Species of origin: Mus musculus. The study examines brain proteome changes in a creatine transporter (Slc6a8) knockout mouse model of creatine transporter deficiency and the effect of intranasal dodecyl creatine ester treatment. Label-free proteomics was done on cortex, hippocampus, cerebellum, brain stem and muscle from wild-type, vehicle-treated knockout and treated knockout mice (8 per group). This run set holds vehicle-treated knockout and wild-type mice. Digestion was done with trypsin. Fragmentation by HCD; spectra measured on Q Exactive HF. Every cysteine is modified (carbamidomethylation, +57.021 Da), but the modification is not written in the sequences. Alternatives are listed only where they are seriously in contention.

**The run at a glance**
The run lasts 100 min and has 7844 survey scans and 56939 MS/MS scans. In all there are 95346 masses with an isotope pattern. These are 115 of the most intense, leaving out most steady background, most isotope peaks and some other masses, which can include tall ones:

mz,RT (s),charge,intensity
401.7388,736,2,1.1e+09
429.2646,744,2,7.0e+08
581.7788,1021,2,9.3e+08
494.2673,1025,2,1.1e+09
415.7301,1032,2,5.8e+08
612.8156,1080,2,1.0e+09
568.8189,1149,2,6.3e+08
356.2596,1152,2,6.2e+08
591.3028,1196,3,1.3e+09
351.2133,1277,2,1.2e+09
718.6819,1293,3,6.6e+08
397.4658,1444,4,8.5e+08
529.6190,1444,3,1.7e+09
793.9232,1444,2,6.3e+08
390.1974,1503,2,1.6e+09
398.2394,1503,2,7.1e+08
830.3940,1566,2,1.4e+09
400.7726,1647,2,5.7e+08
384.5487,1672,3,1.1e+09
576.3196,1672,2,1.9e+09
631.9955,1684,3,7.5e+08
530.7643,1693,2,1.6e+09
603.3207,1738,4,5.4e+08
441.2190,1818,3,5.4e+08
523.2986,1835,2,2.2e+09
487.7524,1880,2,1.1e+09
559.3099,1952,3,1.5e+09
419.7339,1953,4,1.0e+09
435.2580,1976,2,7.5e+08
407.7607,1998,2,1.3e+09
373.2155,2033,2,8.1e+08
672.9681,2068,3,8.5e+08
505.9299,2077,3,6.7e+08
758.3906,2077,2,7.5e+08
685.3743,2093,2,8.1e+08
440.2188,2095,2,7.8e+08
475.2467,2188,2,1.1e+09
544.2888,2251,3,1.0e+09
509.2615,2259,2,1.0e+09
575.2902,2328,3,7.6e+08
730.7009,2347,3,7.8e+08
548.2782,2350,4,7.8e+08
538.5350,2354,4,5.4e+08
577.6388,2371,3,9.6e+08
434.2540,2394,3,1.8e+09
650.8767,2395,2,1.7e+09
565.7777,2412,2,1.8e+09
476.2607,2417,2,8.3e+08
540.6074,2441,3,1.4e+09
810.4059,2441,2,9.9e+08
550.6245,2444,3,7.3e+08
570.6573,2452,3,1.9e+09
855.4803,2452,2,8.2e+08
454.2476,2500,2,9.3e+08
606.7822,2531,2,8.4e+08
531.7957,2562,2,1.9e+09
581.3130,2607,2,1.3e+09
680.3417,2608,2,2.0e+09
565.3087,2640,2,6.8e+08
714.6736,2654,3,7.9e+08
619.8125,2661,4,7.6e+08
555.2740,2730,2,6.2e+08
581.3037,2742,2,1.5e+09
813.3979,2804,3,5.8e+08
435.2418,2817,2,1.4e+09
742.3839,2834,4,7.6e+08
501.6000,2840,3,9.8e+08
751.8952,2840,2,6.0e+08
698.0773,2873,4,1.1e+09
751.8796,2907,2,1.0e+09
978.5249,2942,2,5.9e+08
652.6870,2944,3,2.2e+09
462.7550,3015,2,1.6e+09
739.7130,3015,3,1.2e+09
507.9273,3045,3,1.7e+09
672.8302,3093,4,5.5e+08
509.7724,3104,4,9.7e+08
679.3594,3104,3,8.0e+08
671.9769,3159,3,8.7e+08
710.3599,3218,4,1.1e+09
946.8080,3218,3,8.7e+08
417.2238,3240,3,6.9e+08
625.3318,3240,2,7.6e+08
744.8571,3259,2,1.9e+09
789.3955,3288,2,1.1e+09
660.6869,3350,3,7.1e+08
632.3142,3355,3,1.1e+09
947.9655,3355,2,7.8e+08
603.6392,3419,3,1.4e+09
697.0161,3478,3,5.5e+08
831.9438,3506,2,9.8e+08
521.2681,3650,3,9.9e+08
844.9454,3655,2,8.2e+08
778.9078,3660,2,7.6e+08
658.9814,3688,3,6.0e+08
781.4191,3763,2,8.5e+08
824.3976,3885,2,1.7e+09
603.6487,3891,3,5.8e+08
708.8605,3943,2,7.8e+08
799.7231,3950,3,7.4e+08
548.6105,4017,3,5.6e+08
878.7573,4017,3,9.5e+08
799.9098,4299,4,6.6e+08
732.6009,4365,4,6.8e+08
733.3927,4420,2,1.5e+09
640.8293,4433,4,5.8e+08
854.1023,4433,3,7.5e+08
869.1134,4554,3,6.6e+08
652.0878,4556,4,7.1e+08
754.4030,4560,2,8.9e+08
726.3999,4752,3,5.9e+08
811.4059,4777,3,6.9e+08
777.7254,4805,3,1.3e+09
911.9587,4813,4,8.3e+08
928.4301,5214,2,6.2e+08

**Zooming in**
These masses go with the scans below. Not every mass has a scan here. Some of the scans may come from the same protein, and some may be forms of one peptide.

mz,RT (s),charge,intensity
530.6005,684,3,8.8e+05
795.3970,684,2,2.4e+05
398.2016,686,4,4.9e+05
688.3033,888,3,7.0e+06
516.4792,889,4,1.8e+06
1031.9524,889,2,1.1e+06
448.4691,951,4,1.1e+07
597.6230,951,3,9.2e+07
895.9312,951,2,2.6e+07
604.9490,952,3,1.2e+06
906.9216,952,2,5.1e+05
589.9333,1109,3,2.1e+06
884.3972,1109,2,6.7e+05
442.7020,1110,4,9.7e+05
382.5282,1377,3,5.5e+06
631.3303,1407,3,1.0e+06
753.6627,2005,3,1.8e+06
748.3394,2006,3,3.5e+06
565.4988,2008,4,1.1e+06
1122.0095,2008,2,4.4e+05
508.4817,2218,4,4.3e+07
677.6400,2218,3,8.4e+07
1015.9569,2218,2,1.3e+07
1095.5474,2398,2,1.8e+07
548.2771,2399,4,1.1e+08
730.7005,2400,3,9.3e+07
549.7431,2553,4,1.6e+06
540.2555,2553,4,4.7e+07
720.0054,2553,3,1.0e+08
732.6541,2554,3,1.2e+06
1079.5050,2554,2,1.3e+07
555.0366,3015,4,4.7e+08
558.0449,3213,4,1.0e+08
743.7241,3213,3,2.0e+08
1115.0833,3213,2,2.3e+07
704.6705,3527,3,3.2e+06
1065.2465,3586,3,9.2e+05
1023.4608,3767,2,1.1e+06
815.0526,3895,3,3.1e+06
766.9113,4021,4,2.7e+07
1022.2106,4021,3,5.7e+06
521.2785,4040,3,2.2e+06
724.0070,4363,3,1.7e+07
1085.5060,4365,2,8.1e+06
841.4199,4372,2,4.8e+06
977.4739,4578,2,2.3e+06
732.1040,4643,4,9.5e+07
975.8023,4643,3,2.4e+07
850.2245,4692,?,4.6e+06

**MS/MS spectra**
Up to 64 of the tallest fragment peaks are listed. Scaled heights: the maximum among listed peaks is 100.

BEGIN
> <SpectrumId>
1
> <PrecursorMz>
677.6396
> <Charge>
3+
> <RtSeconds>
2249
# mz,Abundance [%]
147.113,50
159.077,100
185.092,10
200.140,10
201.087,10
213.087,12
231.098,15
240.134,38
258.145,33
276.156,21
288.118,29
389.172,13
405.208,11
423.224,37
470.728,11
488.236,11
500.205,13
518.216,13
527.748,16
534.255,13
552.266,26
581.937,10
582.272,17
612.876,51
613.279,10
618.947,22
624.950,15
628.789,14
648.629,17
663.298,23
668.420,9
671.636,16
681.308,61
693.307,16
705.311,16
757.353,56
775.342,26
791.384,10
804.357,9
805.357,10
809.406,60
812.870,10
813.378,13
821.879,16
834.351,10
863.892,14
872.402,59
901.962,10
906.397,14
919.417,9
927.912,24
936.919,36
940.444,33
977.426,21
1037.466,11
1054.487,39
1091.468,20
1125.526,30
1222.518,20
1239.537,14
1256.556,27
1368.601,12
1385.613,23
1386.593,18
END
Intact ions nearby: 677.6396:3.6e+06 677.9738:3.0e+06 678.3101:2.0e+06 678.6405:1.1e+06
Interpreted peaks: 147.11 = y1 | 276.16 = y2 | 423.22 = y3 | 552.27 = y4 | 681.31 = y5 | 809.41 = y6 | 405.21 = y6++ | 940.44 = y7 | 470.73 = y7++ | 1054.49 = y8 | 527.75 = y8++ | 1125.53 = y9 | 1256.56 = y10 | 628.79 = y10++ | 1385.61 = y11 | 693.31 = y11++ | 757.35 = y12++ | 821.88 = y13++ | 872.40 = y14++ | 581.94 = y14+++ | 936.92 = y15++ | 624.95 = y15+++ | 648.63 = y16+++ | 159.08 = b2 | 288.12 = b3 | 389.17 = b4 | 518.22 = b5 | 775.34 = b7 | 906.40 = b8 | 977.43 = b9 | 1091.47 = b10 | 1222.52 = b11 | 258.15 = y2-H2O | 534.26 = y4-H2O | 663.30 = y5-H2O | 791.38 = y6-H2O | 1037.47 = y8-NH3 | 1239.54 = y10-NH3 | 812.87 = y13-H2O++ | 863.89 = y14-NH3++ | 927.91 = y15-H2O++ | 500.21 = b5-H2O | 671.64 = precursor-H2O+++ | 201.09 = internal AE | 213.09 = internal ET-H2O | 231.10 = internal ET | 488.24 = internal ETEK | 582.27 = y14+++ isotope | 813.38 = y13-H2O++ isotope
What it could be:
1) SAETEKEMANMKEEFEK (secure)

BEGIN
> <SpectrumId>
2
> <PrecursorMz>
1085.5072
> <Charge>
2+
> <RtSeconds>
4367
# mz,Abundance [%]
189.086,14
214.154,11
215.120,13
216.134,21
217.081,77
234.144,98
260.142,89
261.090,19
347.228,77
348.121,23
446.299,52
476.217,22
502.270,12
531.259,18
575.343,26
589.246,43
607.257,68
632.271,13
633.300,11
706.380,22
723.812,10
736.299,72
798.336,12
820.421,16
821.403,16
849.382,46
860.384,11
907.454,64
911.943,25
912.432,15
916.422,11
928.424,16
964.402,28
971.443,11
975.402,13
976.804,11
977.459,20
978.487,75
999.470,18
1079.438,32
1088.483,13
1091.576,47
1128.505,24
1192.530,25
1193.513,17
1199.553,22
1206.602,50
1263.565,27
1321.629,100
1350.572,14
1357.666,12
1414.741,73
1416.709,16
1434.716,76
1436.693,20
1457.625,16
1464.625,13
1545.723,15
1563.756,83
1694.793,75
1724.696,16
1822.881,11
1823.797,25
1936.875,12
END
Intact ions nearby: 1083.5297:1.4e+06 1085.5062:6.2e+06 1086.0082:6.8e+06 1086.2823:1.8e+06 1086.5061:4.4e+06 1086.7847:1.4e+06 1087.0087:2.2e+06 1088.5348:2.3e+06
Interpreted peaks: 234.14 = y2 | 347.23 = y3 | 446.30 = y4 | 575.34 = y5 | 706.38 = y6 | 820.42 = y7 | 907.45 = y8 | 978.49 = y9 | 1091.58 = y10 | 1206.60 = y11 | 1321.63 = y12 | 1434.72 = y13 | 1563.76 = y14 | 1694.79 = y15 | 1822.88 = y16 | 911.94 = y16++ | 977.46 = y17++ | 217.08 = b2 | 348.12 = b3 | 476.22 = b4 | 607.26 = b5 | 736.30 = b6 | 849.38 = b7 | 964.40 = b8 | 1079.44 = b9 | 1192.53 = b10 | 1263.57 = b11 | 632.27 = b11++ | 1350.57 = b12 | 1464.63 = b13 | 798.34 = b14++ | 1724.70 = b15 | 1823.80 = b16 | 1936.88 = b17 | 216.13 = y2-H2O | 1416.71 = y13-H2O | 1545.72 = y14-H2O | 589.25 = b5-H2O | 723.81 = b13-H2O++ | 189.09 = a2 | 260.14 = internal MK | 261.09 = internal EM | 502.27 = internal KMEI
What it could be:
1) SEMKMEIDDLASNMEVISK (secure)

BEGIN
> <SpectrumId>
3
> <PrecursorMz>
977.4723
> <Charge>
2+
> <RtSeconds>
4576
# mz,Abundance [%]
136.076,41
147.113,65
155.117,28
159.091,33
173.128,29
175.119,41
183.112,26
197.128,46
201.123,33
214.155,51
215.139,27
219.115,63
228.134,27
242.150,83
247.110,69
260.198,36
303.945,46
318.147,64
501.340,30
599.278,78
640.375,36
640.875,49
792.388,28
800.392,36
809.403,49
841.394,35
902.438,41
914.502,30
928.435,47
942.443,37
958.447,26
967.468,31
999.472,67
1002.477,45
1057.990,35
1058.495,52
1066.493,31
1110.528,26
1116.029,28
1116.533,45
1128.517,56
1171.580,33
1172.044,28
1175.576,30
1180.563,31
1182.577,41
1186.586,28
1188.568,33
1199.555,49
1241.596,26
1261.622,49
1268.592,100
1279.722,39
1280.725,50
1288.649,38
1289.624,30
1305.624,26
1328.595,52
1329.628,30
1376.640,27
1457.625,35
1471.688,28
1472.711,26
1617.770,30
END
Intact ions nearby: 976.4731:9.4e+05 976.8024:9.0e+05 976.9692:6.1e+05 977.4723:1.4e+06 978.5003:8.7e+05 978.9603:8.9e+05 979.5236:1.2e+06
Interpreted peaks: 147.11 = y1 | 599.28 = y5 | 928.44 = y8 | 999.47 = y9 | 1128.52 = y10 | 1199.56 = y11 | 1328.60 = y12 | 1457.63 = y13 | 242.15 = b2 | 809.40 = b8-NH3 | 214.16 = a2
What it could be:
1) LQAALEEAEASLEHEEGK (uncertain)
2) IQAALEEAEASLEHEEGK (uncertain)

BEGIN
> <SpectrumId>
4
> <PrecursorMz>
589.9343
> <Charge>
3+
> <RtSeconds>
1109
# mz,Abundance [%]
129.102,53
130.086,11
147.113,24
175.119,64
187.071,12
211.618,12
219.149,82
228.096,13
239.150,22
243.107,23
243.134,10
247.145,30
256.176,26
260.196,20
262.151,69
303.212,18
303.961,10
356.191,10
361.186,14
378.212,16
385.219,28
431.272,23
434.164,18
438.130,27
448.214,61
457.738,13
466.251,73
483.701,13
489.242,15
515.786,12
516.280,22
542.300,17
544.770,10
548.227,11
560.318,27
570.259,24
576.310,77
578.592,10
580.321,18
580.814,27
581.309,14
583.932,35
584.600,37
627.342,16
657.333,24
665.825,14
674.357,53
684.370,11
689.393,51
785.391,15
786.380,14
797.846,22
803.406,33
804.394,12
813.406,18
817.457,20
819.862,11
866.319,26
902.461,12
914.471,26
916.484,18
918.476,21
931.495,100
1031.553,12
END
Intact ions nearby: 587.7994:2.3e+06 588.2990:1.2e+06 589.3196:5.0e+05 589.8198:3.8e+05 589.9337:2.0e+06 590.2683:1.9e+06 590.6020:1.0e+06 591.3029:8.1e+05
Interpreted peaks: 175.12 = y1 | 303.21 = y2 | 431.27 = y3 | 560.32 = y4 | 674.36 = y5 | 803.41 = y6 | 902.46 = y7 | 544.77 = y9++ | 665.83 = y11++ | 256.18 = b2 | 438.13 = b3 | 866.32 = b7 | 542.30 = y4-H2O | 657.33 = y5-NH3 | 785.39 = y6-H2O | 786.38 = y6-NH3 | 239.15 = b2-NH3 | 583.93 = precursor-H2O+++
What it could be:
1) VRELEGEVENEQKR with an iron(III) ion in place of three protons (+52.911 Da) (unlocalised) (probable)

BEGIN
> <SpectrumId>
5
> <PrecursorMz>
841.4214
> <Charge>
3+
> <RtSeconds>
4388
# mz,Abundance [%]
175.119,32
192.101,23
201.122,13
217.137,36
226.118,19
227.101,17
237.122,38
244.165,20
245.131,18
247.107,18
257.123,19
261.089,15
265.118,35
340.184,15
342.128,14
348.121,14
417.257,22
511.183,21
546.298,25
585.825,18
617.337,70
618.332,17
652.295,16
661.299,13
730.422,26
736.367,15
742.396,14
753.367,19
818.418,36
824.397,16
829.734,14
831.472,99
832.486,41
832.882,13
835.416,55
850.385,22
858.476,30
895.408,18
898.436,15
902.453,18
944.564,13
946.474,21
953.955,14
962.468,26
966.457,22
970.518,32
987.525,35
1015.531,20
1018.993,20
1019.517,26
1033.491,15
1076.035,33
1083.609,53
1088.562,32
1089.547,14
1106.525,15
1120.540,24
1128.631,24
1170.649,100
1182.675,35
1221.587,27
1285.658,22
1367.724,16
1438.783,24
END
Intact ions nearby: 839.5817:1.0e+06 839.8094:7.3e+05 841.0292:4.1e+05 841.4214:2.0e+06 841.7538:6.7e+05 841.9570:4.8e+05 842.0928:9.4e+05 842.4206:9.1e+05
Interpreted peaks: 175.12 = y1 | 417.26 = y4 | 546.30 = y5 | 617.34 = y6 | 730.42 = y7 | 858.48 = y8 | 987.53 = y9 | 1088.56 = y10 | 898.44 = y16++ | 962.47 = y17++ | 1076.04 = y19++ | 661.30 = b11++ | 832.88 = b14++ | 953.96 = y17-NH3++ | 966.46 = b8-H2O | 652.30 = b11-H2O++ | 835.42 = precursor-H2O+++
What it could be:
1) ENKNLQQEISDLTEQIAEGGKR with a sodium ion in place of a proton (+21.982 Da) (unlocalised) (probable)

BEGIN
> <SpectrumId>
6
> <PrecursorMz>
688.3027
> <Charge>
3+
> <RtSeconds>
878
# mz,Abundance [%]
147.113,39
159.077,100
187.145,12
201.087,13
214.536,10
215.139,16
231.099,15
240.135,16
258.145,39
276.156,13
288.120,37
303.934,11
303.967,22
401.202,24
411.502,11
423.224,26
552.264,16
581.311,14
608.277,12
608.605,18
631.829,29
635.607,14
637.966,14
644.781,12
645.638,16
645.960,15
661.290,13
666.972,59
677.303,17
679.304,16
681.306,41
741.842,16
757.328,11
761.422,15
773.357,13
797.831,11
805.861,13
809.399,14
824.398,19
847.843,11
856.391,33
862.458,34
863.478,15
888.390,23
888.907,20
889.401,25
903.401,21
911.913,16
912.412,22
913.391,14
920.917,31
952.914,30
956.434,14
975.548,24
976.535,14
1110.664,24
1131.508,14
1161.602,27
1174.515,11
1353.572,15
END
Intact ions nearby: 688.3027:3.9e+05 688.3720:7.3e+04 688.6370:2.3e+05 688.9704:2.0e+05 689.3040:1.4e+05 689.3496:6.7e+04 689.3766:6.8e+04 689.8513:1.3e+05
Relative to scan 1, the neutral mass is about 31.99 Da heavier. Recurring here: that scan's b2, b3, y1, y2, y3, y4, y5 and y6. Moved by the same mass, divided by the ion's charge: scan 1's y10++ to 644.78, y12++ to 773.36, y14++ to 888.39, y15++ to 952.91.
Interpreted peaks: 147.11 = y1 | 276.16 = y2 | 423.22 = y3 | 552.26 = y4 | 681.31 = y5 | 809.40 = y6 | 956.43 = y7 | 644.78 = y10++ | 773.36 = y12++ | 888.39 = y14++ | 952.91 = y15++ | 159.08 = b2 | 288.12 = b3 | 258.15 = y2-H2O | 856.39 = y14-CH4SO++ | 920.92 = y15-CH4SO++ | 757.33 = b7-H2O | 666.97 = precursor-CH4SO+++
What it could be:
1) SAETEKEM[Oxidation]ANM[Oxidation]KEEFEK (secure)

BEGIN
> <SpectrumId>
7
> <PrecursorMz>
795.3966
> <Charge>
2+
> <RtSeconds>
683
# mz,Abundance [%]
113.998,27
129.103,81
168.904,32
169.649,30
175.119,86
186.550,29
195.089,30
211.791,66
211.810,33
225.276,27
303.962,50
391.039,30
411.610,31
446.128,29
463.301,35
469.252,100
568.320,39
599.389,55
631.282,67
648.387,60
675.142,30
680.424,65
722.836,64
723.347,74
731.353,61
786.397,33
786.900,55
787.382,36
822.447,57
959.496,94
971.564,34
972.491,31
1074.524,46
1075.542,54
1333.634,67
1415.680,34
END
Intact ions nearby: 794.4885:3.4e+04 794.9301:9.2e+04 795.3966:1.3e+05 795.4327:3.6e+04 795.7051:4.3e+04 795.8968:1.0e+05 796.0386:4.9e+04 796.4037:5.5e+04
Interpreted peaks: 175.12 = y1 | 822.45 = y6 | 959.50 = y7 | 1074.52 = y8 | 1333.63 = y10 | 731.35 = y11++ | 631.28 = b5 | 1415.68 = b11 | 722.84 = y11-NH3++ | 786.40 = precursor-H2O++ | 786.90 = precursor-H2O++ isotope
What it could be:
1) KQCVDHYNEIKR (secure)

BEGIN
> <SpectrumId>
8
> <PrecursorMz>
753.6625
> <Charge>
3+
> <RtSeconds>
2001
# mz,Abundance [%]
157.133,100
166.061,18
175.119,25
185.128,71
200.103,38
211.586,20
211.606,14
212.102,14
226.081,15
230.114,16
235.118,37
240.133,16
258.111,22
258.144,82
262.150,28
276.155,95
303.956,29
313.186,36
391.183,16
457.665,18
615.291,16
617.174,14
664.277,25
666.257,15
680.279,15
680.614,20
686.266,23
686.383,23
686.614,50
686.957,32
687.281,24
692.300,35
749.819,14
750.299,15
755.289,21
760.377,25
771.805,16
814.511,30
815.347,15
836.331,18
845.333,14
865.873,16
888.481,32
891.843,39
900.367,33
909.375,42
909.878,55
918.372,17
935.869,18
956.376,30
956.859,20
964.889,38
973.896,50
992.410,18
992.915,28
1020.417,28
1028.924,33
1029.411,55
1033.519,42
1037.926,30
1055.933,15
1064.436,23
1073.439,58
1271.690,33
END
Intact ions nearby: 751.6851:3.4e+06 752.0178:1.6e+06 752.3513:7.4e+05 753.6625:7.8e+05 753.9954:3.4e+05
Interpreted peaks: 276.16 = y2 | 391.18 = y3 | 760.38 = y6 | 888.48 = y7 | 692.30 = y11++ | 749.82 = y12++ | 815.35 = y13++ | 865.87 = y14++ | 909.38 = y15++ | 973.90 = y16++ | 1037.93 = y17++ | 1073.44 = y18++ | 185.13 = b2 | 313.19 = b3 | 750.30 = b13++ | 992.41 = b17++ | 258.14 = y2-H2O | 615.29 = y5-NH3 | 900.37 = y15-H2O++ | 964.89 = y16-H2O++ | 1028.92 = y17-H2O++ | 1029.41 = y17-NH3++ | 1064.44 = y18-H2O++ | 157.13 = a2 | 200.10 = internal AQ | 909.88 = y15++ isotope | 992.92 = b17++ isotope
What it could be:
1) LAQESTMDVENDKQQLDEK plus a calcium ion in place of two protons (+37.947 Da), site not determined (probable)

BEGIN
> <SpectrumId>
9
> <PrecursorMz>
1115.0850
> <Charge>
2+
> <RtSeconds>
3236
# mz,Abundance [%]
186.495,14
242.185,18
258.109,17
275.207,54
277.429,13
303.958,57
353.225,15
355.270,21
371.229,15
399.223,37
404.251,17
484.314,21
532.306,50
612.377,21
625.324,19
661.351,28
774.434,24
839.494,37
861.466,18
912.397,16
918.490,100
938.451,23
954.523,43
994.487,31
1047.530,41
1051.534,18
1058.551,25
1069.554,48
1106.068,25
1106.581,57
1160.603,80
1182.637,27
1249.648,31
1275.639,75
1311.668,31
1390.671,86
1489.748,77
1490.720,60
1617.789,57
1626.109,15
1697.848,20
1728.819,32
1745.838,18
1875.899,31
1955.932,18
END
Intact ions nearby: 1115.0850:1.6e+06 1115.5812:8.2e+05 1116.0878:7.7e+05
Interpreted peaks: 275.21 = y2 | 404.25 = y3 | 532.31 = y4 | 661.35 = y5 | 774.43 = y6 | 861.47 = y7 | 918.49 = y8 | 1047.53 = y9 | 1160.60 = y10 | 1275.64 = y11 | 1390.67 = y12 | 1489.75 = y13 | 1617.79 = y14 | 1745.84 = y15 | 994.49 = y17++ | 1058.55 = y18++ | 242.19 = b2 | 355.27 = b3 | 484.31 = b4 | 612.38 = b5 | 839.49 = b7 | 954.52 = b8 | 1069.55 = b9 | 1182.64 = b10 | 1311.67 = b11 | 1697.85 = b15 | 1728.82 = y15-NH3 | 1051.53 = b9-H2O | 1106.07 = precursor-H2O++ | 1106.58 = precursor-NH3++ | 258.11 = internal EQ | 371.23 = internal KLE
What it could be:
1) IKLEQQVDDLEGSLEQEKK (secure)

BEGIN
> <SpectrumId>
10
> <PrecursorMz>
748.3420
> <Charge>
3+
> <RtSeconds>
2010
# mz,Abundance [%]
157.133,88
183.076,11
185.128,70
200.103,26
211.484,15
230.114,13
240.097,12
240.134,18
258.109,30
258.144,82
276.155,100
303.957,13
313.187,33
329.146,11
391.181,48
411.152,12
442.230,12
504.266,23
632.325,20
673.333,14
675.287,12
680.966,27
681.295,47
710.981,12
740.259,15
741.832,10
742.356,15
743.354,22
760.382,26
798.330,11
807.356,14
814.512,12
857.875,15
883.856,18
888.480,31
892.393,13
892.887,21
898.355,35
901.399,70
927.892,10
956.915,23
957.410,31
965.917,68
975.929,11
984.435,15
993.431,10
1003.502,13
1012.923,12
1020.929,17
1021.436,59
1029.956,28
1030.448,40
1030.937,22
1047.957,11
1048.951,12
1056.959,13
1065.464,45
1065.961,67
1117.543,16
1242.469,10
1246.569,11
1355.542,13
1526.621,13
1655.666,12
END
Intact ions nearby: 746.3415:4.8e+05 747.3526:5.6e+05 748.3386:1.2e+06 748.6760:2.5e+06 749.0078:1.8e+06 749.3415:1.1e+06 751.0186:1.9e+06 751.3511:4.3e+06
Compared with scan 8, this peptide measures about 15.96 Da lighter. Shared peaks include that scan's b2, b3, y2, y3, y6 and y7. Shifted by that mass, divided by the ion's charge: that scan's b17++ to 984.44, y12++ to 741.83, y13++ to 807.36, y14++ to 857.88, y15++ to 901.40.
Interpreted peaks: 276.16 = y2 | 391.18 = y3 | 504.27 = y4 | 632.33 = y5 | 760.38 = y6 | 888.48 = y7 | 1003.50 = y8 | 1117.54 = y9 | 673.33 = y11++ | 741.83 = y12++ | 807.36 = y13++ | 857.88 = y14++ | 901.40 = y15++ | 965.92 = y16++ | 1029.96 = y17++ | 1065.46 = y18++ | 185.13 = b2 | 313.19 = b3 | 442.23 = b4 | 898.36 = b8 | 1355.54 = b12 | 984.44 = b17++ | 1048.95 = b18++ | 258.14 = y2-H2O | 743.35 = y6-NH3 | 892.39 = y15-H2O++ | 892.89 = y15-NH3++ | 956.92 = y16-H2O++ | 957.41 = y16-NH3++ | 1020.93 = y17-H2O++ | 1021.44 = y17-NH3++ | 1056.96 = y18-NH3++ | 975.93 = b17-NH3++ | 157.13 = a2 | 200.10 = internal AQ | 230.11 = internal QE-CO | 240.10 = internal QE-H2O | 258.11 = internal QE | 329.15 = internal AQE | 1030.45 = y17++ isotope | 1065.96 = y18++ isotope
What it could be:
1) LAQESTMDVENDKQQLDEK with a sodium ion in place of a proton (+21.982 Da); the site is not settled (probable)

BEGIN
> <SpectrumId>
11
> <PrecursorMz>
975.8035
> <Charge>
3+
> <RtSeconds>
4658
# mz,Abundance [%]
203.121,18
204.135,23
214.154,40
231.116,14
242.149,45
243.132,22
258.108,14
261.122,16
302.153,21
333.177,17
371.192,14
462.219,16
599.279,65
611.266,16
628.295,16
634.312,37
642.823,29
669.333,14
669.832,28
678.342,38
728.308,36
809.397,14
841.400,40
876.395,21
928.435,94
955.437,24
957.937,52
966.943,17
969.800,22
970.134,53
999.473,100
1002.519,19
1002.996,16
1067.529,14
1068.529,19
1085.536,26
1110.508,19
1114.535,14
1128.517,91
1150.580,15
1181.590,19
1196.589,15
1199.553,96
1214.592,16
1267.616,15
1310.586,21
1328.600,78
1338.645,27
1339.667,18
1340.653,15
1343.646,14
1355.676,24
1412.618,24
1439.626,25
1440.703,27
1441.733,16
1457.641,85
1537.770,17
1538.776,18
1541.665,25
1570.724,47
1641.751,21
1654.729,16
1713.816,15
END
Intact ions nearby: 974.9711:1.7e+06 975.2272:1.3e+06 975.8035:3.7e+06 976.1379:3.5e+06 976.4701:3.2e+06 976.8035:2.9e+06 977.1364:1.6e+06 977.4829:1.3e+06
Interpreted peaks: 204.14 = y2 | 333.18 = y3 | 462.22 = y4 | 599.28 = y5 | 841.40 = y7 | 928.44 = y8 | 999.47 = y9 | 1128.52 = y10 | 1199.55 = y11 | 1328.60 = y12 | 1457.64 = y13 | 1570.72 = y14 | 1641.75 = y15 | 242.15 = b2 | 371.19 = b3 | 628.30 = b5 | 1085.54 = b9 | 642.82 = b11++ | 1355.68 = b12 | 678.34 = b12++ | 1110.51 = y10-H2O | 1310.59 = y12-H2O | 1439.63 = y13-H2O | 611.27 = b5-NH3 | 955.44 = b8-NH3 | 1067.53 = b9-H2O | 1068.53 = b9-NH3 | 1196.59 = b10-NH3 | 1267.62 = b11-NH3 | 634.31 = b11-NH3++ | 1338.65 = b12-NH3 | 669.33 = b12-H2O++ | 669.83 = b12-NH3++ | 214.15 = a2 | 969.80 = precursor-H2O+++ | 970.13 = precursor-NH3+++ | 243.13 = internal IE | 258.11 = internal EQ
What it could be:
1) QIEQEKSELQAALEEAEASLEHEEGK (secure)

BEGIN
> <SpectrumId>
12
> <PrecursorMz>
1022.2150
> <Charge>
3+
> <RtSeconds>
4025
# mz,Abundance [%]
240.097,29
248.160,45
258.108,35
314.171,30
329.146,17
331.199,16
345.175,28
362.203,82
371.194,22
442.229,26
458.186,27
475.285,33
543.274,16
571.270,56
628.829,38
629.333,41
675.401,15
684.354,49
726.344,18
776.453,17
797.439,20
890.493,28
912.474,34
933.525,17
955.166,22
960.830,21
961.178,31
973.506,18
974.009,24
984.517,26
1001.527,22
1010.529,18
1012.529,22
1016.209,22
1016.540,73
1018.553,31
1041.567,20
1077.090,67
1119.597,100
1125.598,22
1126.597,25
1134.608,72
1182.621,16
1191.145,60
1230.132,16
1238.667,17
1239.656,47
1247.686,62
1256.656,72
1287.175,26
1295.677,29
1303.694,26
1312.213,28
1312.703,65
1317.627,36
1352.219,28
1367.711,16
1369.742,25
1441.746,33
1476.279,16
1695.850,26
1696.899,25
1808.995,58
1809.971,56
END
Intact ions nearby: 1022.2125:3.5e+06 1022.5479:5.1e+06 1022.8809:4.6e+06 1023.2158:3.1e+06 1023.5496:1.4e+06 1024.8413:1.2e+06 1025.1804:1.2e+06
Interpreted peaks: 248.16 = y2 | 362.20 = y3 | 475.29 = y4 | 675.40 = y6 | 776.45 = y7 | 890.49 = y8 | 1018.55 = y9 | 1119.60 = y10 | 1256.66 = y11 | 628.83 = y11++ | 1369.74 = y12 | 933.53 = y16++ | 1041.57 = y18++ | 1077.09 = y19++ | 1134.61 = y20++ | 1191.15 = y21++ | 1247.69 = y22++ | 1312.21 = y23++ | 1476.28 = y26++ | 984.52 = y26+++ | 314.17 = b3 | 442.23 = b4 | 571.27 = b5 | 684.35 = b6 | 797.44 = b7 | 912.47 = b8 | 1809.00 = b16 | 973.51 = b17++ | 1295.68 = b23++ | 1352.22 = b24++ | 345.18 = y3-NH3 | 1001.53 = y9-NH3 | 1238.67 = y11-H2O | 1125.60 = y20-H2O++ | 1182.62 = y21-NH3++ | 1303.69 = y23-NH3++ | 1367.71 = y24-NH3++ | 1230.13 = b22-H2O++ | 1287.18 = b23-NH3++ | 543.27 = a5 | 1016.21 = precursor-H2O+++ | 1016.54 = precursor-NH3+++ | 240.10 = internal EQ-H2O | 258.11 = internal EQ | 329.15 = internal AEQ | 371.19 = internal QEL | 458.19 = internal AEQE | 629.33 = y11++ isotope | 974.01 = b17++ isotope | 1312.70 = y23++ isotope
What it could be:
1) IAEQELLDASERVQLLHTQNTSLINTK (secure)

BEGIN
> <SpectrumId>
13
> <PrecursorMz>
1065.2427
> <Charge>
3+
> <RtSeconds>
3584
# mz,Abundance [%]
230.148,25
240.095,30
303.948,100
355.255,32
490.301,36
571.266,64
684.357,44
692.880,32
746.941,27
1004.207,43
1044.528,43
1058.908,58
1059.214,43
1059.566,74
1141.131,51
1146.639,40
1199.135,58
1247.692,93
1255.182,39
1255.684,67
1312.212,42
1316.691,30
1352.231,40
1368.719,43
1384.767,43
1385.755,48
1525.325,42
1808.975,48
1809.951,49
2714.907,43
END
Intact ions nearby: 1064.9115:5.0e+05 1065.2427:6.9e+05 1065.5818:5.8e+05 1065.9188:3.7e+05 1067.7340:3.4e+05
Interpreted peaks: 490.30 = y4 | 1146.64 = y10 | 1247.69 = y11 | 1384.77 = y12 | 692.88 = y12++ | 1141.13 = y20++ | 1255.18 = y22++ | 571.27 = b5 | 684.36 = b6 | 1808.98 = b16 | 1352.23 = b24++ | 1058.91 = precursor-H2O+++ | 230.15 = internal TK | 1255.68 = y22++ isotope
What it could be:
1) IAEQELLDASERVQLLHTQNTSLINTKK isolated at M+1 (outside chance)
2) IAEQELLDASERVQ[Deamidated]LLHTQNTSLINTKK (outside chance)
3) IAEQELLDASER[Deamidated]VQLLHTQNTSLINTKK (outside chance)

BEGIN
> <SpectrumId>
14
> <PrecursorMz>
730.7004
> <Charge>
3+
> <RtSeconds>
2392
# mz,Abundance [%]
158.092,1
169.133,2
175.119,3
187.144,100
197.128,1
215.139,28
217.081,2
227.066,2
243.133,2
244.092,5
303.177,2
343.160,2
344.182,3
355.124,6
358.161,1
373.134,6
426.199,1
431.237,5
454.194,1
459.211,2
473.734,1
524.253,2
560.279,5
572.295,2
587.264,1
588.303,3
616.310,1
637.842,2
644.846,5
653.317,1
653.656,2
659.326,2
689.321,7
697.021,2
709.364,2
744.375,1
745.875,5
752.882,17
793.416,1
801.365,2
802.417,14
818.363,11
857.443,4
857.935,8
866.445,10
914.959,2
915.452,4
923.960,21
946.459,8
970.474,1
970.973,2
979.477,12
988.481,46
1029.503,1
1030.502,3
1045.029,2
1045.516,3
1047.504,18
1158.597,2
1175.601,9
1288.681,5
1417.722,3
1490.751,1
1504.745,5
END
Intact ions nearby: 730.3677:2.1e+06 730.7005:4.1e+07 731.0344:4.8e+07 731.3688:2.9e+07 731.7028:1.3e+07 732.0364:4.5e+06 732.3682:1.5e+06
Interpreted peaks: 175.12 = y1 | 303.18 = y2 | 431.24 = y3 | 560.28 = y4 | 689.32 = y5 | 818.36 = y6 | 946.46 = y7 | 473.73 = y7++ | 1047.50 = y8 | 524.25 = y8++ | 1175.60 = y9 | 588.30 = y9++ | 1288.68 = y10 | 644.85 = y10++ | 1417.72 = y11 | 709.36 = y11++ | 1504.75 = y12 | 752.88 = y12++ | 802.42 = y13++ | 866.45 = y14++ | 923.96 = y15++ | 616.31 = y15+++ | 988.48 = y16++ | 659.33 = y16+++ | 1045.03 = y17++ | 697.02 = y17+++ | 215.14 = b2 | 344.18 = b3 | 459.21 = b4 | 587.26 = b5 | 572.30 = b10++ | 158.09 = y1-NH3 | 1029.50 = y8-H2O | 744.38 = y12-NH3++ | 793.42 = y13-H2O++ | 857.44 = y14-H2O++ | 857.94 = y14-NH3++ | 914.96 = y15-H2O++ | 915.45 = y15-NH3++ | 979.48 = y16-H2O++ | 197.13 = b2-H2O | 187.14 = a2 | 217.08 = internal SE | 243.13 = internal LE | 244.09 = internal DQ | 343.16 = internal DQV | 355.12 = internal EDQ-H2O | 358.16 = internal LED | 373.13 = internal EDQ
What it could be:
1) TLEDQVSELKTKEEEQQR (secure)

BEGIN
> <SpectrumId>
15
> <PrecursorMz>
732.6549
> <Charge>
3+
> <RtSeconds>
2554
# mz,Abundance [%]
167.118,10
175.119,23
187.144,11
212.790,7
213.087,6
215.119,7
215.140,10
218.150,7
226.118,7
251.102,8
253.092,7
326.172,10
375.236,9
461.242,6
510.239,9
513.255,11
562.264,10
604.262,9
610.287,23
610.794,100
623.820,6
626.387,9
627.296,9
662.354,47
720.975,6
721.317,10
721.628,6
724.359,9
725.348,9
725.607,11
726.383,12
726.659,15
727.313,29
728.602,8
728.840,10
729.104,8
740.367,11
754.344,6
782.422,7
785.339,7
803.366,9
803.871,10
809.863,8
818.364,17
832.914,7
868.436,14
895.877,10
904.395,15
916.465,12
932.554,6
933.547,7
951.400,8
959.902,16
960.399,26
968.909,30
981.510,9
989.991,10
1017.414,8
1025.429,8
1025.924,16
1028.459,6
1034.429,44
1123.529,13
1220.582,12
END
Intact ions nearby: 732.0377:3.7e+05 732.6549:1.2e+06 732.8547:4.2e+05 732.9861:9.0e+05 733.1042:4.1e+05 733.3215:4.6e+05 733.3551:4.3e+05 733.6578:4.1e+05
Interpreted peaks: 175.12 = y1 | 513.26 = y4 | 627.30 = y5 | 868.44 = y7 | 981.51 = y8 | 818.36 = y13++ | 904.40 = y15++ | 968.91 = y16++ | 1034.43 = y17++ | 785.34 = b13++ | 895.88 = y15-NH3++ | 959.90 = y16-H2O++ | 960.40 = y16-NH3++ | 1025.43 = y17-H2O++ | 1025.92 = y17-NH3++ | 726.66 = precursor-H2O+++
What it could be:
1) KMEGDLNEMEIQLNHSNR and a calcium ion in place of two protons (+37.947 Da), position not fixed by the fragments (probable)

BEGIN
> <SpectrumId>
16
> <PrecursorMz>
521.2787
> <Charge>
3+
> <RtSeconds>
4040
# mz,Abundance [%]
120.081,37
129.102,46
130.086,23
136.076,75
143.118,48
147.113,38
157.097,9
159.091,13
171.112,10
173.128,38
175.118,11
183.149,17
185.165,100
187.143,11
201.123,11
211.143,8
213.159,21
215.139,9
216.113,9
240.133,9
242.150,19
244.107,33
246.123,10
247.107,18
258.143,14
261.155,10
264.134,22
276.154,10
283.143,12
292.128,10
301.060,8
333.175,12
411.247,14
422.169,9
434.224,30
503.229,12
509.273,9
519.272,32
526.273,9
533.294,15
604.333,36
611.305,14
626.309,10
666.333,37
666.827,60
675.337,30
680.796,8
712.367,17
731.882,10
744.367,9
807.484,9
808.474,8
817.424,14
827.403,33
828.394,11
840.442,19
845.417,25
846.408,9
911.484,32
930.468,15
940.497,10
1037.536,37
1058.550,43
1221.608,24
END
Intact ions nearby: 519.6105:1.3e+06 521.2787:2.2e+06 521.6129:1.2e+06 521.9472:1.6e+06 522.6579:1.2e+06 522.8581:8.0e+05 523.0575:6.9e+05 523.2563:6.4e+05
Interpreted peaks: none
What it could be: no peptide assigned

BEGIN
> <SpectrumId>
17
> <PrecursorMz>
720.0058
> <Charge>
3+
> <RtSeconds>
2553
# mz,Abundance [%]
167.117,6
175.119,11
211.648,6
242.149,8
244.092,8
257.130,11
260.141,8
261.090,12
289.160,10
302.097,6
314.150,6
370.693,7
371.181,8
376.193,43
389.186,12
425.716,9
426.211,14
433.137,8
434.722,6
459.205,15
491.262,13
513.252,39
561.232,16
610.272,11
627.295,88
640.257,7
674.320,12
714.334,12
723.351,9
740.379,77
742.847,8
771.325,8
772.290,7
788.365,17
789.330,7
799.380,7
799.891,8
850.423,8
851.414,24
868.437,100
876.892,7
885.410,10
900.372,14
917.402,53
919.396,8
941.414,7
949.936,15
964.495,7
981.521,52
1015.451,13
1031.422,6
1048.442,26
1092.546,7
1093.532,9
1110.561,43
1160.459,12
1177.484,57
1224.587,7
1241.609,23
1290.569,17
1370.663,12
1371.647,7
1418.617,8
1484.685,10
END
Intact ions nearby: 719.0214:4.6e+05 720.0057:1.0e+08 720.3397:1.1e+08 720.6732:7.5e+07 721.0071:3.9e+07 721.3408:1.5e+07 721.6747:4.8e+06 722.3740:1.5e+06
Against scan 15, the neutral mass is about 37.95 Da lighter. Recurring here: that scan's y1, y4, y5, y7 and y8. Shifted by that mass, divided by the ion's charge: scan 15's y15++ to 885.41, y16++ to 949.94, y17++ to 1015.45.
Interpreted peaks: 175.12 = y1 | 289.16 = y2 | 376.19 = y3 | 513.25 = y4 | 257.13 = y4++ | 627.30 = y5 | 314.15 = y5++ | 740.38 = y6 | 370.69 = y6++ | 868.44 = y7 | 434.72 = y7++ | 981.52 = y8 | 491.26 = y8++ | 1110.56 = y9 | 1241.61 = y10 | 1484.69 = y12 | 742.85 = y12++ | 885.41 = y15++ | 949.94 = y16++ | 1015.45 = y17++ | 260.14 = b2 | 389.19 = b3 | 561.23 = b5 | 674.32 = b6 | 788.37 = b7 | 917.40 = b8 | 459.21 = b8++ | 1048.44 = b9 | 1177.48 = b10 | 1290.57 = b11 | 1418.62 = b12 | 610.27 = y5-NH3 | 723.35 = y6-NH3 | 850.42 = y7-H2O | 851.41 = y7-NH3 | 425.72 = y7-H2O++ | 426.21 = y7-NH3++ | 964.50 = y8-NH3 | 1092.55 = y9-H2O | 1093.53 = y9-NH3 | 1224.59 = y10-NH3 | 876.89 = y15-NH3++ | 941.41 = y16-NH3++ | 771.33 = b7-NH3 | 900.37 = b8-NH3 | 1031.42 = b9-NH3 | 1160.46 = b10-NH3 | 714.33 = precursor-NH3+++ | 242.15 = internal IQ | 244.09 = internal NE | 261.09 = internal ME | 302.10 = internal EGD | 433.14 = internal MEGD
What it could be:
1) KMEGDLNEMEIQLNHSNR (secure)

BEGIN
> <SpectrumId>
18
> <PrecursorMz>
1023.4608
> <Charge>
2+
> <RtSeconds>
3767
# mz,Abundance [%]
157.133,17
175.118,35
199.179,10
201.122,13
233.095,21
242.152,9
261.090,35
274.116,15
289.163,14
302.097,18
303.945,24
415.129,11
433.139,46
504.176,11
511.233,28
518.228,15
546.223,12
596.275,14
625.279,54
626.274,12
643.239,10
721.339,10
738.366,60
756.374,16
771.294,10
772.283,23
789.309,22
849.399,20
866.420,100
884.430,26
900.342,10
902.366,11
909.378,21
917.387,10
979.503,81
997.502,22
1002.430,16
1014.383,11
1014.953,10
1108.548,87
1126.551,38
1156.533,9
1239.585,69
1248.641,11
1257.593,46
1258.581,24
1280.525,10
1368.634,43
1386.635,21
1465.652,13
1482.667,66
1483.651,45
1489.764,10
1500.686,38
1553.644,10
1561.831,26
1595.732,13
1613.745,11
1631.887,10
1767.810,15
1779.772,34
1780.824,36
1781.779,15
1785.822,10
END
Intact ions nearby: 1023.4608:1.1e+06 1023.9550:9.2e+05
Interpreted peaks: 175.12 = y1 | 289.16 = y2 | 756.37 = y6 | 884.43 = y7 | 997.50 = y8 | 1126.55 = y9 | 1257.59 = y10 | 1386.64 = y11 | 1500.69 = y12 | 1613.75 = y13 | 1785.82 = y15 | 261.09 = b2 | 433.14 = b4 | 546.22 = b5 | 789.31 = b7 | 511.23 = y4-H2O | 625.28 = y5-H2O | 626.27 = y5-NH3 | 738.37 = y6-H2O | 866.42 = y7-H2O | 979.50 = y8-H2O | 1108.55 = y9-H2O | 1239.59 = y10-H2O | 1368.63 = y11-H2O | 1482.67 = y12-H2O | 1483.65 = y12-NH3 | 1595.73 = y13-H2O | 1767.81 = y15-H2O | 415.13 = b4-H2O | 643.24 = b6-NH3 | 771.29 = b7-H2O | 772.28 = b7-NH3 | 233.10 = a2 | 518.23 = a5 | 1014.95 = precursor-NH3++ | 242.15 = internal IQ | 302.10 = internal EGD | 504.18 = internal NEME
What it could be:
1) MEGDLNEMEIQLNH[Oxidation]SNR (probable)

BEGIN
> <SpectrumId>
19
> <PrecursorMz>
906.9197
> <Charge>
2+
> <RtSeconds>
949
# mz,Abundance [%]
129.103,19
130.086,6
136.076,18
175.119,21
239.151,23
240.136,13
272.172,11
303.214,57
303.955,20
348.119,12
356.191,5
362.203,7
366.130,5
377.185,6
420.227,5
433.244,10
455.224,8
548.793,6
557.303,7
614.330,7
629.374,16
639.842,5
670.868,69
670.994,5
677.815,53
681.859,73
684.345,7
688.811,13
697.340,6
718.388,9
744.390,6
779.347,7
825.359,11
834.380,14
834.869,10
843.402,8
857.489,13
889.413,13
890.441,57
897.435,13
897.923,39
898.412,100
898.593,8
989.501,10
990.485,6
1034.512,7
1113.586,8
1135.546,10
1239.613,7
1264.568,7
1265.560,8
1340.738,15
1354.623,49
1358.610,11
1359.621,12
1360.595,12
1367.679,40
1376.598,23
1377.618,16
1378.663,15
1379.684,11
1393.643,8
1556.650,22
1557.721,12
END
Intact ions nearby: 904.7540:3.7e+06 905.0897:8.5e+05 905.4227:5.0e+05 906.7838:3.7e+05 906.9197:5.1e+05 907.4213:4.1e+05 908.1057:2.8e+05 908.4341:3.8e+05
Interpreted peaks: 362.20 = y3 | 433.24 = y4 | 697.34 = y6 | 897.44 = y8 | 1034.51 = y9 | 1135.55 = y10 | 1264.57 = y11 | 1393.64 = y12 | 420.23 = b3 | 779.35 = b6 | 129.10 = y1-H2O | 130.09 = y1-NH3 | 1376.60 = y12-NH3 | 688.81 = y12-NH3++ | 834.38 = y14-NH3++ | 239.15 = b2-H2O | 240.14 = b2-NH3 | 825.36 = b14-NH3++ | 897.92 = precursor-H2O++ | 898.41 = precursor-NH3++ | 136.08 = Imm-Y
What it could be:
1) QKYEETHAELEASQK + a sodium ion in place of a proton (+21.982 Da) (site open) (probable)

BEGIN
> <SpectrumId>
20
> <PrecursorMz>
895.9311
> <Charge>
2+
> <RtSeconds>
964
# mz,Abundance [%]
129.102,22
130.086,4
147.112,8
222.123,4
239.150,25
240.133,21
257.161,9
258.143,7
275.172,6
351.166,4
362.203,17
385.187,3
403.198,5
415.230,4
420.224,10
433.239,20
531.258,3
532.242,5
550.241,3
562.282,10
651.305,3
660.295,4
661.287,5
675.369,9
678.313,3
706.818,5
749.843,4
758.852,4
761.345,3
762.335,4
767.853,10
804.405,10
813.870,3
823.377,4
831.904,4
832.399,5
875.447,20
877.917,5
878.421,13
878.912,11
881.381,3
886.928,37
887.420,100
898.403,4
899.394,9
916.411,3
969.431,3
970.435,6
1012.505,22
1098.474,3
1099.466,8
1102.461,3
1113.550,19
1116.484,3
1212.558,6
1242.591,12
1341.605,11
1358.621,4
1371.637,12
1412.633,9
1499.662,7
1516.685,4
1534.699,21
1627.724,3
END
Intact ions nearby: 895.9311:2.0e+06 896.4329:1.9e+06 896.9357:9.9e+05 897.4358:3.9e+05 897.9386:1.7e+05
Compared with scan 19, the neutral mass is about 21.98 Da lighter. Shared peaks include that scan's b3, y3 and y4. Shifted by that mass: scan 19's y6 to 675.37, y8 to 875.45, y10 to 1113.55, y11 to 1242.59, y12 to 1371.64.
Interpreted peaks: 147.11 = y1 | 275.17 = y2 | 362.20 = y3 | 433.24 = y4 | 562.28 = y5 | 675.37 = y6 | 804.41 = y7 | 875.45 = y8 | 1012.51 = y9 | 1113.55 = y10 | 1242.59 = y11 | 1371.64 = y12 | 1534.70 = y13 | 767.85 = y13++ | 831.90 = y14++ | 257.16 = b2 | 420.22 = b3 | 678.31 = b5 | 916.41 = b7 | 1116.48 = b9 | 1358.62 = b11 | 1516.69 = b13 | 758.85 = b13++ | 129.10 = y1-H2O | 130.09 = y1-NH3 | 258.14 = y2-NH3 | 415.23 = y4-H2O | 239.15 = b2-H2O | 240.13 = b2-NH3 | 403.20 = b3-NH3 | 531.26 = b4-H2O | 532.24 = b4-NH3 | 660.30 = b5-H2O | 661.29 = b5-NH3 | 761.35 = b6-H2O | 762.34 = b6-NH3 | 898.40 = b7-H2O | 899.39 = b7-NH3 | 969.43 = b8-H2O | 970.44 = b8-NH3 | 1098.47 = b9-H2O | 1099.47 = b9-NH3 | 550.24 = b9-NH3++ | 1212.56 = b10-NH3 | 1341.61 = b11-NH3 | 1412.63 = b12-NH3 | 706.82 = b12-NH3++ | 1499.66 = b13-NH3 | 749.84 = b13-H2O++ | 1627.72 = b14-NH3 | 813.87 = b14-H2O++ | 886.93 = precursor-H2O++ | 887.42 = precursor-NH3++ | 832.40 = y14++ isotope
What it could be:
1) QKYEETHAELEASQK (secure)

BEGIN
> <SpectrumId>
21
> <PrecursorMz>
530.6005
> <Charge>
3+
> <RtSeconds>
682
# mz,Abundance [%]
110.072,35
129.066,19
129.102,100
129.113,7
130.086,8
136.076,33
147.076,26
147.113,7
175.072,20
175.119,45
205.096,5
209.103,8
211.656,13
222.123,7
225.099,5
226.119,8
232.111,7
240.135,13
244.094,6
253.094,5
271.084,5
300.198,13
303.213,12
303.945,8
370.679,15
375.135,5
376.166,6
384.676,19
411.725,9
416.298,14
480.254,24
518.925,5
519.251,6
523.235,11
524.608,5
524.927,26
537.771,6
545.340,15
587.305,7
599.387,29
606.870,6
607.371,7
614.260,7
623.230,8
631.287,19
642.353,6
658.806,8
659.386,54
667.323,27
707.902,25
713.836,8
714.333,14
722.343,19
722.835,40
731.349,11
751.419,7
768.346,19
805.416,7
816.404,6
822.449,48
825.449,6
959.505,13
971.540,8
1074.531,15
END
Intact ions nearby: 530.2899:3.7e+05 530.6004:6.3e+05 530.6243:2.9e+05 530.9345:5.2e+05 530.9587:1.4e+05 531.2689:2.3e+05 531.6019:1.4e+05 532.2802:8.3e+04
The same neutral mass as scan 7, in a different charge state and at about the same time. Shared peaks include scan 7's b5, y1, y6, y7, y8 and y11++.
Interpreted peaks: 175.12 = y1 | 303.21 = y2 | 416.30 = y3 | 545.34 = y4 | 659.39 = y5 | 822.45 = y6 | 411.73 = y6++ | 959.51 = y7 | 480.25 = y7++ | 1074.53 = y8 | 537.77 = y8++ | 587.31 = y9++ | 667.32 = y10++ | 731.35 = y11++ | 209.10 = b3++ | 631.29 = b5 | 768.35 = b6 | 384.68 = b6++ | 523.24 = b8++ | 642.35 = y5-NH3 | 805.42 = y6-NH3 | 658.81 = y10-NH3++ | 722.34 = y11-H2O++ | 722.84 = y11-NH3++ | 240.14 = b2-NH3 | 614.26 = b5-NH3 | 376.17 = b6-NH3++ | 524.93 = precursor-NH3+++ | 225.10 = internal DH-CO | 244.09 = internal NE | 253.09 = internal DH | 375.14 = internal CVD | 110.07 = Imm-H | 129.11 = Imm-R | 136.08 = Imm-Y
What it could be:
1) KQCVDHYNEIKR (secure)

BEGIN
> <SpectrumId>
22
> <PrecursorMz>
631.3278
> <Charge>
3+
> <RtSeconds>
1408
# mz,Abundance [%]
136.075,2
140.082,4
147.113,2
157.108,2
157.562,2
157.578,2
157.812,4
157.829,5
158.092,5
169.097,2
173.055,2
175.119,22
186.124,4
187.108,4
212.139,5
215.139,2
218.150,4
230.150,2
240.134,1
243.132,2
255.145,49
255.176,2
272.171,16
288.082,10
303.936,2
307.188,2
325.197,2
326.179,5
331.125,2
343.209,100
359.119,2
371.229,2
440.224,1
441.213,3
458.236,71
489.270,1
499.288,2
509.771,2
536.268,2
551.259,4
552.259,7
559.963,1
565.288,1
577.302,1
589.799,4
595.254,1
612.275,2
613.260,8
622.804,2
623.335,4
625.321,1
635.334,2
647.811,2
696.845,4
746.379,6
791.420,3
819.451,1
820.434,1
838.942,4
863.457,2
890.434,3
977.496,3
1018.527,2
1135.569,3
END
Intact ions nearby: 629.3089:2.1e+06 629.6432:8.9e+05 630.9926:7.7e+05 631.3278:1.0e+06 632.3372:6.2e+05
Interpreted peaks: 175.12 = y1 | 820.43 = y7 | 589.80 = y10++ | 696.85 = y12++ | 746.38 = y13++ | 838.94 = y15++ | 499.29 = b5 | 536.27 = b10++ | 157.11 = y1-H2O | 158.09 = y1-NH3 | 577.30 = y5-NH3 | 187.11 = a2 | 625.32 = precursor-NH3+++
What it could be:
1) DVGKVVDSDRPEGSKFR isolated at M+1 (probable)

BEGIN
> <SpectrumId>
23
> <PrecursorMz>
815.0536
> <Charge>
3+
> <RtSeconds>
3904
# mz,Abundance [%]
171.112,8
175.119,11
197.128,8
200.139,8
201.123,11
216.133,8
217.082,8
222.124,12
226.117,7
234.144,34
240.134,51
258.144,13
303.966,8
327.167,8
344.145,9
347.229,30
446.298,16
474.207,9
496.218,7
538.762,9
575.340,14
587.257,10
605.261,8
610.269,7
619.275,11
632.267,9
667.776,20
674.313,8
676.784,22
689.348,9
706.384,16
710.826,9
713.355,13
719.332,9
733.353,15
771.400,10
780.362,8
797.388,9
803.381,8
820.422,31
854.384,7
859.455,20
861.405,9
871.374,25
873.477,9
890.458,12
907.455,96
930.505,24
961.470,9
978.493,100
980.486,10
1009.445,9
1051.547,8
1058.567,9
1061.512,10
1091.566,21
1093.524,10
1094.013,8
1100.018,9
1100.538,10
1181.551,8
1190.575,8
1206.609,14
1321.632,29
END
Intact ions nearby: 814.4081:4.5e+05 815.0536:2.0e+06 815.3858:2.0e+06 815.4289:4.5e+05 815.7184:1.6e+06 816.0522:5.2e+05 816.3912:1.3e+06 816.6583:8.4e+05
Compared with scan 2, the neutral mass is about 273.14 Da heavier. Shared peaks include that scan's y5, y6, y7, y8, y9, y10, y11 and y12. Shifted by that mass: scan 2's b6 to 1009.45 (b8 here).
Interpreted peaks: 234.14 = y2 | 347.23 = y3 | 446.30 = y4 | 575.34 = y5 | 706.38 = y6 | 820.42 = y7 | 907.46 = y8 | 978.49 = y9 | 1091.57 = y10 | 1206.61 = y11 | 1321.63 = y12 | 258.14 = b2 | 605.26 = b5 | 733.35 = b6 | 1009.45 = b8 | 619.28 = b10++ | 676.78 = b11++ | 216.13 = y2-H2O | 689.35 = y6-NH3 | 961.47 = y9-NH3 | 240.13 = b2-H2O | 327.17 = b3-H2O | 587.26 = b5-H2O | 496.22 = b8-H2O++ | 610.27 = b10-H2O++ | 667.78 = b11-H2O++ | 201.12 = internal IS | 217.08 = internal SE | 344.15 = internal IDD
What it could be:
1) EKSEMKM[Oxidation]EIDDLASNMEVISK (secure)

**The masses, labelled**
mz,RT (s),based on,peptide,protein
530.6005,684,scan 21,KQCVDHYNEIKR,Ndufa10
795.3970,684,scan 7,KQCVDHYNEIKR,Ndufa10
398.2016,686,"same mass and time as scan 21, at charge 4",KQCVDHYNEIKR,Ndufa10
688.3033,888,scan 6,SAETEKEM[Oxidation]ANM[Oxidation]KEEFEK,Myh1
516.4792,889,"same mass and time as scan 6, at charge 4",SAETEKEM[Oxidation]ANM[Oxidation]KEEFEK,Myh1
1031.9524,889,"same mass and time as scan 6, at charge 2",SAETEKEM[Oxidation]ANM[Oxidation]KEEFEK,Myh1
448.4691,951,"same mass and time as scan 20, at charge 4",QKYEETHAELEASQK,Myh1 (or a close relative)
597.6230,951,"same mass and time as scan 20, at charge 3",QKYEETHAELEASQK,Myh1 (or a close relative)
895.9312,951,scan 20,QKYEETHAELEASQK,Myh1 (or a close relative)
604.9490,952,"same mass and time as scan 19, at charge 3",QKYEETHAELEASQK with a sodium ion in place of a proton (+21.982 Da); the site is not settled,Myh1 (or a close relative)
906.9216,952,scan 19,"QKYEETHAELEASQK, carrying a sodium ion in place of a proton (+21.982 Da) at an undetermined site",Myh1 (or a close relative)
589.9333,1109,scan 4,VRELEGEVENEQKR with an iron(III) ion in place of three protons (+52.911 Da); the site is not settled,Myh1 (or a close relative)
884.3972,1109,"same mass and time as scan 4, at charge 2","VRELEGEVENEQKR and an iron(III) ion in place of three protons (+52.911 Da), position not fixed by the fragments",Myh1 (or a close relative)
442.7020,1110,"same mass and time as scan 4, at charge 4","VRELEGEVENEQKR plus an iron(III) ion in place of three protons (+52.911 Da), site not determined",Myh1 (or a close relative)
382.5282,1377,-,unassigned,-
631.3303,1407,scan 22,DVGKVVDSDRPEGSKFR isolated at M+1,Cdh13
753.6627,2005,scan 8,LAQESTMDVENDKQQLDEK + a calcium ion in place of two protons (+37.947 Da) (site open),Myh1
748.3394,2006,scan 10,LAQESTMDVENDKQQLDEK with a sodium ion in place of a proton (+21.982 Da) (unlocalised),Myh1
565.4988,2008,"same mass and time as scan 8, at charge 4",LAQESTMDVENDKQQLDEK with a calcium ion in place of two protons (+37.947 Da) (unlocalised),Myh1
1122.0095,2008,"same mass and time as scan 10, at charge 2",LAQESTMDVENDKQQLDEK + a sodium ion in place of a proton (+21.982 Da) (site open),Myh1
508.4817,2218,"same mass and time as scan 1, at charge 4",SAETEKEMANMKEEFEK,Myh1
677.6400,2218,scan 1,SAETEKEMANMKEEFEK,Myh1
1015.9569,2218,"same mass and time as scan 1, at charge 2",SAETEKEMANMKEEFEK,Myh1
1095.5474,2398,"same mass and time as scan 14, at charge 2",TLEDQVSELKTKEEEQQR,Myh1
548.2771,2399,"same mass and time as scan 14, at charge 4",TLEDQVSELKTKEEEQQR,Myh1
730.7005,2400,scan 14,TLEDQVSELKTKEEEQQR,Myh1
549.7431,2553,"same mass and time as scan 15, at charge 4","KMEGDLNEMEIQLNHSNR plus a calcium ion in place of two protons (+37.947 Da), site not determined",Myh1 (or a close relative)
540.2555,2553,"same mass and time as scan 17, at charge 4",KMEGDLNEMEIQLNHSNR,Myh1 (or a close relative)
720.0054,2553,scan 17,KMEGDLNEMEIQLNHSNR,Myh1 (or a close relative)
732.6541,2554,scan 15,KMEGDLNEMEIQLNHSNR + a calcium ion in place of two protons (+37.947 Da) (site open),Myh1 (or a close relative)
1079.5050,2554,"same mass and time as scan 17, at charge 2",KMEGDLNEMEIQLNHSNR,Myh1 (or a close relative)
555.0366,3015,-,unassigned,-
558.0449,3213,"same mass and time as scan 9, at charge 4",IKLEQQVDDLEGSLEQEKK,Myh1 (or a close relative)
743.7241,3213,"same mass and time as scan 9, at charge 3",IKLEQQVDDLEGSLEQEKK,Myh1 (or a close relative)
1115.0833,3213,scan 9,IKLEQQVDDLEGSLEQEKK,Myh1 (or a close relative)
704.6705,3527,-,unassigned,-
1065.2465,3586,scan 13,IAEQELLDASERVQLLHTQNTSLINTKK isolated at M+1 (only a guess),"Myh1 (or a close relative), if the peptide is right"
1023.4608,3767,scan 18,MEGDLNEMEIQLNH[Oxidation]SNR,Myh1 (or a close relative)
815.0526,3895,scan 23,EKSEMKM[Oxidation]EIDDLASNMEVISK,Myh1
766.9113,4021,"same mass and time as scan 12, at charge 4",IAEQELLDASERVQLLHTQNTSLINTK,Myh1 (or a close relative)
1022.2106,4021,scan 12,IAEQELLDASERVQLLHTQNTSLINTK,Myh1 (or a close relative)
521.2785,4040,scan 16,unassigned,-
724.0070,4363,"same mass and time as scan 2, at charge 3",SEMKMEIDDLASNMEVISK,Myh1
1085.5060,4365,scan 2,SEMKMEIDDLASNMEVISK,Myh1
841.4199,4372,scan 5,ENKNLQQEISDLTEQIAEGGKR with a sodium ion in place of a proton (+21.982 Da) (unlocalised),Myh1 (or a close relative)
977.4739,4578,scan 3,LQAALEEAEASLEHEEGK (I or L uncertain),Myh1 (or a close relative)
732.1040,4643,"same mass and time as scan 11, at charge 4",QIEQEKSELQAALEEAEASLEHEEGK,Myh1
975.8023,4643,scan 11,QIEQEKSELQAALEEAEASLEHEEGK,Myh1
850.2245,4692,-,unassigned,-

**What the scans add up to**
- Scans 1, 2, 3, 4, 5, 6, 8, 9, 10, 11, 12, 14, 15, 17, 18, 19, 20 and 23: 14 peptides of Myosin-1 (Myh1, Q5SX40). These scans cover residues 849-865, 1032-1050, 1068-1086, 1227-1247, 1258-1275, 1465-1479, 1508-1529, 1539-1564, 1624-1641, 1708-1734 and 1826-1839 of its 1942 residues. 8 of the peptides could also come from a close relative. Scan 13 may belong here too.